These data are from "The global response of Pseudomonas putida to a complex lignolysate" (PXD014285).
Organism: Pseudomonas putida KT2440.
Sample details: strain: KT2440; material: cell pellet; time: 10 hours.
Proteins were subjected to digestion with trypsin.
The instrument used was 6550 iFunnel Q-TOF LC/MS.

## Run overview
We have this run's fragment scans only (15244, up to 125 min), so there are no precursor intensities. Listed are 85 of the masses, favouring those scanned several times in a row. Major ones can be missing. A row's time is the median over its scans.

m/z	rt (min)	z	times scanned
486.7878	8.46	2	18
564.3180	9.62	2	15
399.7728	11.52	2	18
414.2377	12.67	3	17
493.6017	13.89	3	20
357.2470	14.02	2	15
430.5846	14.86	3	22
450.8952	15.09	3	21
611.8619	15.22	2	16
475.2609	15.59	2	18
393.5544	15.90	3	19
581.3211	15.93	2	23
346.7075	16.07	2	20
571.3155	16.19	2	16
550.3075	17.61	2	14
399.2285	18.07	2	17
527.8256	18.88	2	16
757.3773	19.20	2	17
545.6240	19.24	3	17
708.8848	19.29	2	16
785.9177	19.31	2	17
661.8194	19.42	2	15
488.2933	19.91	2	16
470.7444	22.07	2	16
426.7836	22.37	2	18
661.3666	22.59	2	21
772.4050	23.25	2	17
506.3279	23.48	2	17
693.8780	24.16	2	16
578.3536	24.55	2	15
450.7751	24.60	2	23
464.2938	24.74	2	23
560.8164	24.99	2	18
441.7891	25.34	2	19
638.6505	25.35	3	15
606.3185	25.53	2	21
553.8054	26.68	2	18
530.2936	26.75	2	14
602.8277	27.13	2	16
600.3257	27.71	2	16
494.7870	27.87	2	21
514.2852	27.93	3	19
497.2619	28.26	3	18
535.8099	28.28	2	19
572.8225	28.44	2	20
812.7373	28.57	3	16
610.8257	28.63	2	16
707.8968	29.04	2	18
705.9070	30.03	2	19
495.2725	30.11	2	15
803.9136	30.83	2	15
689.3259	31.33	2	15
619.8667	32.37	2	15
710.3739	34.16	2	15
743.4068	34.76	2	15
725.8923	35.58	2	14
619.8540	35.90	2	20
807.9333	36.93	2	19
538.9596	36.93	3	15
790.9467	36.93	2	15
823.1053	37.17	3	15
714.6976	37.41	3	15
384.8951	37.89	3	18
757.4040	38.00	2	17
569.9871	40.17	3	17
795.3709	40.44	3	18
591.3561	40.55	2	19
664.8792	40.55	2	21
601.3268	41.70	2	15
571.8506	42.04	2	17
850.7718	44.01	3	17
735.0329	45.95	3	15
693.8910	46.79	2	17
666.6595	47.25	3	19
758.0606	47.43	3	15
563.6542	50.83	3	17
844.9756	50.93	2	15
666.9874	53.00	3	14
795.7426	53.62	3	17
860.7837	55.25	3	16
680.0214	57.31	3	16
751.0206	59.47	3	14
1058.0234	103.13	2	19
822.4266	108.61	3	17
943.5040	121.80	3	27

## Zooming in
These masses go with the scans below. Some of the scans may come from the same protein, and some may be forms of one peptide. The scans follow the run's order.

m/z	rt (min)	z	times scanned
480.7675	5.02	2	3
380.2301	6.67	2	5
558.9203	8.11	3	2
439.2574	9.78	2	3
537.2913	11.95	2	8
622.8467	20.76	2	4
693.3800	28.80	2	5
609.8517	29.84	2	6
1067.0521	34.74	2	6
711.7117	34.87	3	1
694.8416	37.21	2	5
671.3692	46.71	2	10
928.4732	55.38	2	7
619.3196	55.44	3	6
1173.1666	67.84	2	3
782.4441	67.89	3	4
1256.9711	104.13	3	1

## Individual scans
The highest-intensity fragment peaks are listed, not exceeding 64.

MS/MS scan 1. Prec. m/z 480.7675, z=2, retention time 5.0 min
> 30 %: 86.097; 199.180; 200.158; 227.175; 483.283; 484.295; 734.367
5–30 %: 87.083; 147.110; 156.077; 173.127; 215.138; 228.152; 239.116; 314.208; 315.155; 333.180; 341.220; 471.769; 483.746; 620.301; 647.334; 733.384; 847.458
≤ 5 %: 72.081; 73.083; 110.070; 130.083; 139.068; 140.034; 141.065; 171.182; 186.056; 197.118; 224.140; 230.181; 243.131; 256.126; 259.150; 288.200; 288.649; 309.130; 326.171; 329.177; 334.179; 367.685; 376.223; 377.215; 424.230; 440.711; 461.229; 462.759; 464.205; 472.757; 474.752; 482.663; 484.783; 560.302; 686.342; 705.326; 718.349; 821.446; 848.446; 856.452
Fragment annotation:
immonium V 72.08
immonium L/I 86.10
a2 199.18
b2 227.18
b3 314.21
y3 333.18
y7++ 367.69
y8++ 424.23
y4 461.23
p-H2O++ 471.77
y5 560.30
y6 647.33
y7 734.37
y8 847.46
Likeliest peptide: LLSSVQGEK [99%]
From: Aconitate hydratase B (acnB, Q88KF1)

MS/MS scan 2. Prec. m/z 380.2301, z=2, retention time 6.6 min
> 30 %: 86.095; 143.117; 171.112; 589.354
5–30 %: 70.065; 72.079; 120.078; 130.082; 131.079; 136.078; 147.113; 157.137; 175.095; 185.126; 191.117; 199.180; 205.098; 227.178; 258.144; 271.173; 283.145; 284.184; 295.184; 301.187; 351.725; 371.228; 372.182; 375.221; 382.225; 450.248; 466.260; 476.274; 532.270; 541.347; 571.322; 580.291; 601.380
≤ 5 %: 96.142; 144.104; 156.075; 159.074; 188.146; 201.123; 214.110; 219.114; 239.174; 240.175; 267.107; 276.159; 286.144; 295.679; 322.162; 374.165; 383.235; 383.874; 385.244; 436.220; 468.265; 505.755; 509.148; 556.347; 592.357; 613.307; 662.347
Fragment annotation:
immonium V 72.08
immonium L/I 86.10
a2 143.12
y1 147.11
b2 171.11
internal TV 201.12
y2-H2O 258.14
y2 276.16
y5++ 295.18
y6++ 351.73
p-H2O++ 371.23
y3 375.22
b4 385.24
y4 476.27
y5 589.35
Likeliest peptide: GLLTVEK [85%]
From: Aconitate hydratase B (acnB, Q88KF1)

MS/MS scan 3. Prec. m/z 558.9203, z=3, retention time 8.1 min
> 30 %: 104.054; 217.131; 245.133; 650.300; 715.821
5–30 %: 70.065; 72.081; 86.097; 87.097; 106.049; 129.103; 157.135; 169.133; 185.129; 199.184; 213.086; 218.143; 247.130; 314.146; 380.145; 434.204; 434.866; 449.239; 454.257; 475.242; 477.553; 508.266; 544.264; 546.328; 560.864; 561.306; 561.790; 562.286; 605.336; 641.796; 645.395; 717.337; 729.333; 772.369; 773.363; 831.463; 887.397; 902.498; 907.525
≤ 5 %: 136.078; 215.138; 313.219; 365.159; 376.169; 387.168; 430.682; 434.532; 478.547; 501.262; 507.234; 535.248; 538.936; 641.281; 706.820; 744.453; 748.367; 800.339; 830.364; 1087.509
Fragment annotation:
immonium P 70.07
immonium V 72.08
immonium L/I 86.10
immonium M 104.05
internal PD 213.09
b2 245.13
b3 376.17
y14+++ 477.55
y11-H2O++ 535.25
y11++ 544.26
y13-NH3++ 641.80
y13++ 650.30
y14-H2O++ 706.82
y14++ 715.82
y7 729.33
y15++ 772.37
y8 830.36
y9 887.40
y11 1087.51
Likeliest peptide: MLMPDTVGTGGDSHTR [90%]
From: Aconitate hydratase B (acnB, Q88KF1)

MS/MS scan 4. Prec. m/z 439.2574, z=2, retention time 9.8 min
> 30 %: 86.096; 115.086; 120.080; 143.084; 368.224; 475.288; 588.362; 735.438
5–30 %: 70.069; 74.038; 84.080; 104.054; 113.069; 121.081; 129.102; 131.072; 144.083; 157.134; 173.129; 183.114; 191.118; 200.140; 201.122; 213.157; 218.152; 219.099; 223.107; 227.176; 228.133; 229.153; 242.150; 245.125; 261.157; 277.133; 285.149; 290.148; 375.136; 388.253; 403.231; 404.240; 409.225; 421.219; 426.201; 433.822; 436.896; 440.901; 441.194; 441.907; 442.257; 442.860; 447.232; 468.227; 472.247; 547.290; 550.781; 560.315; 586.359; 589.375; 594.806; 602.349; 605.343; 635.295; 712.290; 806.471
Fragment annotation:
immonium K-NH3 84.08
immonium L/I 86.10
a2 115.09
immonium F 120.08
y1-H2O 129.10
y2-H2O 200.14
y2-NH3 201.12
y2 218.15
internal AVA 242.15
b3 290.15
y7++ 368.22
y4 388.25
b4 403.23
b5-H2O 472.25
y5 475.29
y6 588.36
y7 735.44
y8 806.47
Likeliest peptide: AAFLSAVAK [99%]
From: Aconitate hydratase B (acnB, Q88KF1)

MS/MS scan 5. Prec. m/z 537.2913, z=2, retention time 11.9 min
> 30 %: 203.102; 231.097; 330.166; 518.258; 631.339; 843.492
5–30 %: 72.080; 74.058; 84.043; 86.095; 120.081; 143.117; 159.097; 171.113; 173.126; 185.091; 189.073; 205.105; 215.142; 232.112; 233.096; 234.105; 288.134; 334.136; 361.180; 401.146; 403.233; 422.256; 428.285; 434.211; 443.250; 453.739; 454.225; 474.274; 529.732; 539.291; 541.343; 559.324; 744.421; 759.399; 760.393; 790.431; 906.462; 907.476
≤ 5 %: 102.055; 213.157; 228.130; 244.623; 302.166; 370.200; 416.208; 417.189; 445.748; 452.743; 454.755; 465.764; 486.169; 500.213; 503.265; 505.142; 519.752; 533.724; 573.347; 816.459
Fragment annotation:
immonium V 72.08
immonium E-H2O 84.04
immonium L/I 86.10
immonium E 102.06
a2 203.10
b2 231.10
a3 302.17
b3 330.17
y3 403.23
y7++ 422.26
b4 443.25
y4 518.26
y5 631.34
y6 744.42
y7 843.49
Likeliest peptide: TEVLLDEVR [99%]
From: Aconitate hydratase B (acnB, Q88KF1)

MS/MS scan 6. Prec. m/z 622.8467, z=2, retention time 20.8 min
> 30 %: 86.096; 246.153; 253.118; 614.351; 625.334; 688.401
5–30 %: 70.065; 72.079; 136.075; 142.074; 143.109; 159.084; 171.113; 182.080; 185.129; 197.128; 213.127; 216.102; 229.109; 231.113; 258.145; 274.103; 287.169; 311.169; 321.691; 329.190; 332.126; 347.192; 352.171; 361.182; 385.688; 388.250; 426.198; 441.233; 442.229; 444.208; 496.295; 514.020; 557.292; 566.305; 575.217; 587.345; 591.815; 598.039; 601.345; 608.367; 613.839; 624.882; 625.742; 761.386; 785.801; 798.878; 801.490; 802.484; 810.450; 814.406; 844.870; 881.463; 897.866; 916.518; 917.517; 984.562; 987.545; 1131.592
Fragment annotation:
immonium L/I 86.10
b2 171.11
y2 246.15
b3 258.15
internal SAD 274.10
b4-H2O 311.17
y3 361.18
b5-H2O 426.20
b5 444.21
b6 557.29
y11++ 566.31
y5 587.35
p-H2O++ 613.84
y6 688.40
y7 801.49
y8 916.52
y9 987.55
y11 1131.59
Likeliest peptide: LGSADLTLIDAR [90%]
From: 3-mercaptopyruvate sulfurtransferase (sseA, Q88CR2)

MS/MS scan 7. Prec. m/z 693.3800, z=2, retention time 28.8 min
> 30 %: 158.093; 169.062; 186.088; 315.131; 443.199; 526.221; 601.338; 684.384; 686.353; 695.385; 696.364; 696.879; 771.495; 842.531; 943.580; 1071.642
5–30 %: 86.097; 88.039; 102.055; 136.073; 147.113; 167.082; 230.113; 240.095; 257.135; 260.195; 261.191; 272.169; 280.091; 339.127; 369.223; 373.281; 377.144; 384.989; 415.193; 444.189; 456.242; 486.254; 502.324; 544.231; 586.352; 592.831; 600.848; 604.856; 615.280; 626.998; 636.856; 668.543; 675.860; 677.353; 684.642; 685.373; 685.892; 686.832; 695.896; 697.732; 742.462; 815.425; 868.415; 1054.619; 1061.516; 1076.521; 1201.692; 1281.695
Fragment annotation:
immonium L/I 86.10
immonium E 102.06
y1 147.11
a2 158.09
b2-NH3 169.06
b2 186.09
internal QT 230.11
y2 260.20
b3 315.13
y3 373.28
y4 502.32
b5-H2O 526.22
b5 544.23
y11++ 600.85
b6 615.28
p-H2O++ 684.38
y7 771.50
y8 842.53
y9 943.58
y10-NH3 1054.62
y10 1071.64
Likeliest peptide: NAEQTAGLVELLK [99%]
From: Aconitate hydratase B (acnB, Q88KF1)

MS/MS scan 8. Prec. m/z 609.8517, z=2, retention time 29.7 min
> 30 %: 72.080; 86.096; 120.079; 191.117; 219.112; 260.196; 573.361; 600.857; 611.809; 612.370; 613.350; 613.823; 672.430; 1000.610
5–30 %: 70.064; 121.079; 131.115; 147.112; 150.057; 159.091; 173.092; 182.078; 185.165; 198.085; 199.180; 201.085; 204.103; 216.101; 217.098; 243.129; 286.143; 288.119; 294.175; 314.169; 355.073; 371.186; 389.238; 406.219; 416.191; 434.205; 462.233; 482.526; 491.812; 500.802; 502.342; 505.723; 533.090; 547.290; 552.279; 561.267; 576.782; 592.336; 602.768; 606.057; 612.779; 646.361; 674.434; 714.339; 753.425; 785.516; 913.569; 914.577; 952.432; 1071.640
Fragment annotation:
immonium V 72.08
immonium L/I 86.10
immonium F 120.08
y1 147.11
a2 191.12
b2 219.11
y2 260.20
internal ALE 314.17
y3 389.24
b4-H2O 416.19
b4 434.21
y9++ 500.80
b5 547.29
y5 573.36
p-H2O++ 600.86
b6 646.36
y6 672.43
y7 785.52
y8 913.57
y8 isotope 914.58
y9 1000.61
y10 1071.64
Likeliest peptide: FASQIVALELK [99%]
From: Beta-ketothiolase BktB (bktB, Q88GH0)

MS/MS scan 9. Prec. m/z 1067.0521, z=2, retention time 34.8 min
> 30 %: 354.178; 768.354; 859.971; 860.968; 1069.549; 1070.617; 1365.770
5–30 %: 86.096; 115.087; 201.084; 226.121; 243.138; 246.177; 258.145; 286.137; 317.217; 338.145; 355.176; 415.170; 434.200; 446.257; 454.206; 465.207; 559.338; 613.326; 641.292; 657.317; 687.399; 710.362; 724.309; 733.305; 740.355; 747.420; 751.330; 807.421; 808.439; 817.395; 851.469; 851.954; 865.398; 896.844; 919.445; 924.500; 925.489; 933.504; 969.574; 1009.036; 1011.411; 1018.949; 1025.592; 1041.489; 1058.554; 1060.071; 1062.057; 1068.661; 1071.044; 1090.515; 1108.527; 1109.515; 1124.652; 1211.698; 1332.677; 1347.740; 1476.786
Fragment annotation:
immonium L/I 86.10
internal EA 201.08
y2 246.18
a3 258.15
b3 286.14
y3 317.22
internal PQQ 354.18
y4 446.26
y5 559.34
y6 687.40
a7 740.36
y15++ 747.42
b7-NH3 751.33
b7 768.35
y17-NH3++ 851.47
y17++ 859.97
b8 865.40
y18++ 924.50
y10 1025.59
p-NH3++ 1058.55
b11-H2O 1090.52
b11 1108.53
y11 1124.65
y12 1211.70
y14-H2O 1347.74
y14 1365.77
y15-NH3 1476.79
Likeliest peptide: DGIEPQQPGSVGPLAQIEAVK [99%]
From: Aconitate hydratase B (acnB, Q88KF1)

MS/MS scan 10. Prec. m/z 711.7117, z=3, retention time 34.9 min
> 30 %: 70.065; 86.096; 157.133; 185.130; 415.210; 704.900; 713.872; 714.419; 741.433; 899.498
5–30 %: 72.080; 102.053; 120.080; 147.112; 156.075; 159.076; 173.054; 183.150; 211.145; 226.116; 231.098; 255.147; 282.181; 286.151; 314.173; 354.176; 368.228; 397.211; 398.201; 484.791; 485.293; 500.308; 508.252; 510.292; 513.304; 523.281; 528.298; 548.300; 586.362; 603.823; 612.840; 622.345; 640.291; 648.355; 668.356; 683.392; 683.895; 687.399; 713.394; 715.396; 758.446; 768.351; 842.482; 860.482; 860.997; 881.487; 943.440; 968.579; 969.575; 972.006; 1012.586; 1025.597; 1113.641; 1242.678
The same neutral mass as scan 9, in a different charge state and at about the same time. Shared peaks include that scan's b7, y6 and y10.
Fragment annotation:
immonium P 70.07
immonium V 72.08
immonium L/I 86.10
immonium E 102.05
y1 147.11
b2 173.05
internal PLA 282.18
internal IEA 314.17
internal PQQ 354.18
internal PGSVG 398.20
y9++ 484.79
y9++ isotope 485.29
internal PQQPG 508.25
y10++ 513.30
b6 640.29
y14++ 683.39
y14++ isotope 683.90
y6 687.40
y7 758.45
b7 768.35
y9 968.58
y9 isotope 969.58
y10 1025.60
Likeliest peptide: DGIEPQQPGSVGPLAQIEAVK [90%]
From: Aconitate hydratase B (acnB, Q88KF1)

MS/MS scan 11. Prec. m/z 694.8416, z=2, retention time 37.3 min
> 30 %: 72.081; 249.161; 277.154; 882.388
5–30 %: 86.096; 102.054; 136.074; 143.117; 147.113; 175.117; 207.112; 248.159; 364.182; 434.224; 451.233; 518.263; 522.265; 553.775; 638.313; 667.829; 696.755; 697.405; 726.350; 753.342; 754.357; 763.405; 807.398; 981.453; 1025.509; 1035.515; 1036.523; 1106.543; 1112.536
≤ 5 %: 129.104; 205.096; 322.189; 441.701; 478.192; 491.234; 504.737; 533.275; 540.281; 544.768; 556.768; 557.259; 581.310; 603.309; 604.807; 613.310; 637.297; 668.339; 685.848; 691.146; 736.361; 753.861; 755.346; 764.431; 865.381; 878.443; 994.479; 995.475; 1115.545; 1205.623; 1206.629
Fragment annotation:
immonium L/I 86.10
immonium E 102.05
immonium Y 136.07
y1 175.12
a2 249.16
b2 277.15
y2 322.19
b3 364.18
y3 451.23
internal SFDQ 478.19
y8-NH3++ 504.74
y4 522.27
y9++ 556.77
y10-NH3++ 604.81
y10++ 613.31
p-H2O++ 685.85
y6 763.41
y7 878.44
y8 1025.51
y9 1112.54
Likeliest peptide: YLSFDQIAEFR [99%]
From: Aconitate hydratase B (acnB, Q88KF1)

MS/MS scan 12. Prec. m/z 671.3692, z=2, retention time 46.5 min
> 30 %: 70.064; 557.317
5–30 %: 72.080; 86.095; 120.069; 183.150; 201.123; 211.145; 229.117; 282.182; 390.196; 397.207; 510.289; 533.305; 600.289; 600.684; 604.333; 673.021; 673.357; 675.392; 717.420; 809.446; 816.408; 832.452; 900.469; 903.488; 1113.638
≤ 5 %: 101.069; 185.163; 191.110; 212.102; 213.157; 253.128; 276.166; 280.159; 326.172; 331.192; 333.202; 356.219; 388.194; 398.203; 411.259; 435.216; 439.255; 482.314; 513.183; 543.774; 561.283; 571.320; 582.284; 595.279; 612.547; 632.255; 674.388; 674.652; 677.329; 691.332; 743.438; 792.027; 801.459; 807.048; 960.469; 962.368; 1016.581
Fragment annotation:
immonium P 70.06
immonium V 72.08
immonium L/I 86.10
internal LP-CO 183.15
a2 201.12
internal LP 211.15
b2 229.12
y2 276.17
internal PLA 282.18
b3 326.17
internal PLAD 397.21
a4 411.26
b4 439.26
b5 510.29
y5 533.31
y11++ 557.32
y6 604.33
y7 717.42
b8 809.45
y8 832.45
y9 903.49
y10 1016.58
y11 1113.64
Likeliest peptide: DLPLADLASAVTR [99%]
From: Beta-ketothiolase BktB (bktB, Q88GH0)

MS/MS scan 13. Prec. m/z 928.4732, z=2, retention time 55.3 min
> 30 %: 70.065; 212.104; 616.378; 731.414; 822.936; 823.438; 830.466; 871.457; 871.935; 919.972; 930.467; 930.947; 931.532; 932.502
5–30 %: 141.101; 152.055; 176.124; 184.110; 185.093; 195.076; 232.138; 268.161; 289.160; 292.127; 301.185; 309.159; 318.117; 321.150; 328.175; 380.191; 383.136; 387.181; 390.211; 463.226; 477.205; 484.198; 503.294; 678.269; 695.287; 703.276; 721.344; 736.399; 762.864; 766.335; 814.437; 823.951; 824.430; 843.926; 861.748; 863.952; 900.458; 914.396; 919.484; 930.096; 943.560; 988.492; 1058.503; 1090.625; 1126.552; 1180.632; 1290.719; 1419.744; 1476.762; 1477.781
Fragment annotation:
immonium P 70.07
a2 184.11
b2-NH3 195.08
b2 212.10
y2 289.16
b3-NH3 292.13
b3 309.16
b4 380.19
y3 390.21
y4 503.29
y5 616.38
b7-NH3 678.27
b7 695.29
y6 731.41
b8 766.34
y15++ 822.94
y15++ isotope 823.44
y7 830.47
y16++ 871.46
p-H2O++ 919.48
p-NH3++ 919.97
y8 943.56
y9 1090.63
y11 1290.72
y12 1419.74
y13 1476.76
Likeliest peptide: NPPAGEEAFLVDLITNR [99%]
From: Aconitate hydratase B (acnB, Q88KF1)

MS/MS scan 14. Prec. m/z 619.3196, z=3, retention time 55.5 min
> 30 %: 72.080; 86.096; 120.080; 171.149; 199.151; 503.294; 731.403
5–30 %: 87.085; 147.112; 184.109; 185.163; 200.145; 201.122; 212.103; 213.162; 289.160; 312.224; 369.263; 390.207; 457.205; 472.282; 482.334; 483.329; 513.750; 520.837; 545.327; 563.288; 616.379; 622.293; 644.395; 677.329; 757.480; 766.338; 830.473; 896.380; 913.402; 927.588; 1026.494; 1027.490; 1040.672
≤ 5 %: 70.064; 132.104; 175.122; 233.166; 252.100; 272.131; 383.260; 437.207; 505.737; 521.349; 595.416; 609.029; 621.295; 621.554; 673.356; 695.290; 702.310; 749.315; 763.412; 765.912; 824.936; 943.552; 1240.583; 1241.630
The same neutral mass as scan 13, in a different charge state and at about the same time. Recurring here: scan 13's b8, y2, y3, y4, y5, y6, y7 and y8.
Fragment annotation:
immonium P 70.06
immonium V 72.08
immonium L/I 86.10
immonium F 120.08
y1 175.12
a2 184.11
internal LV-CO 185.16
b2 212.10
internal LV 213.16
y2-NH3 272.13
y2 289.16
y3 390.21
b5 437.21
y8++ 472.28
y4 503.29
y5 616.38
b7 695.29
y6 731.40
b8-NH3 749.32
b8 766.34
y7 830.47
b9-NH3 896.38
b9 913.40
y8 943.55
b10 1026.49
b12 1240.58
Likeliest peptide: NPPAGEEAFLVDLITNR [99%]
From: Aconitate hydratase B (acnB, Q88KF1)
Apparently also in the isolation window: VVLGLIVAEVVK (2+), giving y1 147.11, b5 482.33, y5 545.33, b6 595.42, y6 644.40, y7 757.48, y9 927.59, y10 1040.67

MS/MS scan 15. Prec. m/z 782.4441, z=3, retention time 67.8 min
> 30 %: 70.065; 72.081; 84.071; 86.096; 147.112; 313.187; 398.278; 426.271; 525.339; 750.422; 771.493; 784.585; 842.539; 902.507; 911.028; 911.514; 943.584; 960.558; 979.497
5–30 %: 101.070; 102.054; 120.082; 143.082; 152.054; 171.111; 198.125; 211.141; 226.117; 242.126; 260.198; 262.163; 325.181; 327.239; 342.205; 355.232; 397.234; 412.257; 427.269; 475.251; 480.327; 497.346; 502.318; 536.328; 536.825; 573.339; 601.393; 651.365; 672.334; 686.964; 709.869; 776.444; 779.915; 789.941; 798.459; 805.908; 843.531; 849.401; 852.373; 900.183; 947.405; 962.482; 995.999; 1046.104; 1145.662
Relative to scan 7, the neutral mass is about 959.57 Da heavier. Shared peaks include scan 7's y1, y2, y4, y7, y8 and y9. Moved by the same mass: scan 7's b2 to 1145.66 (b12 here).
Fragment annotation:
immonium P 70.07
immonium V 72.08
immonium L/I 86.10
immonium Q 101.07
immonium E 102.05
b2 143.08
y1 147.11
internal PQ-CO 198.13
internal PQ 226.12
y2 260.20
b4 313.19
internal LVE 342.21
internal ALGI 355.23
a5 398.28
b5 426.27
a6 497.35
y4 502.32
b6 525.34
y10++ 536.33
y10++ isotope 536.83
y5 601.39
y7 771.49
p-H2O+++ 776.44
y15-NH3++ 789.94
y15++ 798.46
y8 842.54
y17-NH3++ 902.51
y9 943.58
y18++ 960.56
b12 1145.66
Likeliest peptide: AALGIVPQPLNAEQTAGLVELLK [99%]
From: Aconitate hydratase B (acnB, Q88KF1)

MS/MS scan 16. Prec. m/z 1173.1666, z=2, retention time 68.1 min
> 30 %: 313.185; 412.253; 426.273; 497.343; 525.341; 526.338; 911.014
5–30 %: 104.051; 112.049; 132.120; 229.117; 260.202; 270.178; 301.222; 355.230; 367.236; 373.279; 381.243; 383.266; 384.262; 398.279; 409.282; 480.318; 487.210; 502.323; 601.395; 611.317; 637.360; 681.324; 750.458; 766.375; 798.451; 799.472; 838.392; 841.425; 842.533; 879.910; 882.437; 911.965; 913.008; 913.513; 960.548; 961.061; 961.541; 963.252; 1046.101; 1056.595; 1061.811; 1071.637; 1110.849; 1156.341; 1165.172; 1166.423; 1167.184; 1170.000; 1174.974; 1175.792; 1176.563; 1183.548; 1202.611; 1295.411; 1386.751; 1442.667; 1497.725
Same neutral mass as scan 15, at another charge and at about the same time. Shared peaks include that scan's b5, b6, y2, y4, y5, y8, y15++ and y18++.
Fragment annotation:
y2 260.20
b4 313.19
internal GIVP 367.24
y3 373.28
internal LGIV 383.27
a5 398.28
b5 426.27
a6 497.34
y4 502.32
b6 525.34
y5 601.40
b8 750.46
y15++ 798.45
y8 842.53
y17++ 911.01
y18++ 960.55
y10 1071.64
Likeliest peptide: AALGIVPQPLNAEQTAGLVELLK [90%]
From: Aconitate hydratase B (acnB, Q88KF1)

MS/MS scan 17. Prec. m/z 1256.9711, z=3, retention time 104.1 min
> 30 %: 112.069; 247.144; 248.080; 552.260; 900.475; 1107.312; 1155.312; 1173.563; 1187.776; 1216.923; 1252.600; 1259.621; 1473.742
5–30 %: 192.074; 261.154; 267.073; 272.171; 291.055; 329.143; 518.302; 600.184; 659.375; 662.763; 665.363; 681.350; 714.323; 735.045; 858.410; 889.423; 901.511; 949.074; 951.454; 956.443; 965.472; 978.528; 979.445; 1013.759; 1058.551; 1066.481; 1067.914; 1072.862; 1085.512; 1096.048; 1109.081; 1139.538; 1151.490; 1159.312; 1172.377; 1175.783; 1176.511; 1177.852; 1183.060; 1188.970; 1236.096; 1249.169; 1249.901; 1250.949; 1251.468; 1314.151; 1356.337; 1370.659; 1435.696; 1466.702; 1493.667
Fragment annotation:
y6 659.38
b6 665.36
b16++ 858.41
b18++ 965.47
b11 1139.54
b25++ 1314.15
y28++ 1473.74
Likeliest peptide: HATELLGTMQGGYNIETLVALLDDAELAAVAAEQLK [30%]

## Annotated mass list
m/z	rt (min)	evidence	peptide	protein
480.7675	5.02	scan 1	LLSSVQGEK	acnB
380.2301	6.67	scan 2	GLLTVEK	acnB
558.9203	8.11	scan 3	MLMPDTVGTGGDSHTR	acnB
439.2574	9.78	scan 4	AAFLSAVAK	acnB
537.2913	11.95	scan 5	TEVLLDEVR	acnB
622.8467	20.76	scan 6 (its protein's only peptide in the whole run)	LGSADLTLIDAR	sseA (rests on one peptide)
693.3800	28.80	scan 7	NAEQTAGLVELLK	acnB
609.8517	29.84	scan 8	FASQIVALELK	bktB
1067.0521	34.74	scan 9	DGIEPQQPGSVGPLAQIEAVK	acnB
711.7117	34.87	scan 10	DGIEPQQPGSVGPLAQIEAVK	acnB
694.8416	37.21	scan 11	YLSFDQIAEFR	acnB
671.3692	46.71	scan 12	DLPLADLASAVTR	bktB
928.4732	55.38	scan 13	NPPAGEEAFLVDLITNR	acnB
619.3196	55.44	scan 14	NPPAGEEAFLVDLITNR	acnB
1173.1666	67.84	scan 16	AALGIVPQPLNAEQTAGLVELLK	acnB
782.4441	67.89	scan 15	AALGIVPQPLNAEQTAGLVELLK	acnB
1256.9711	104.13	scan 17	HATELLGTMQGGYNIETLVALLDDAELAAVAAEQLK (only a guess)	-

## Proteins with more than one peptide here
- Scans 1, 2, 3, 4, 5, 7, 9, 10, 11, 13, 14, 15 and 16: 10 peptides of Aconitate hydratase B (acnB, Q88KF1). These scans cover residues 13-52, 65-73, 207-227, 332-340, 489-504, 564-570, 696-704 and 846-856 of its 869 residues.
- Scans 8 and 12: 2 peptides of Beta-ketothiolase BktB (bktB, Q88GH0). These scans cover residues 25-37 and 197-207 of its 394 residues.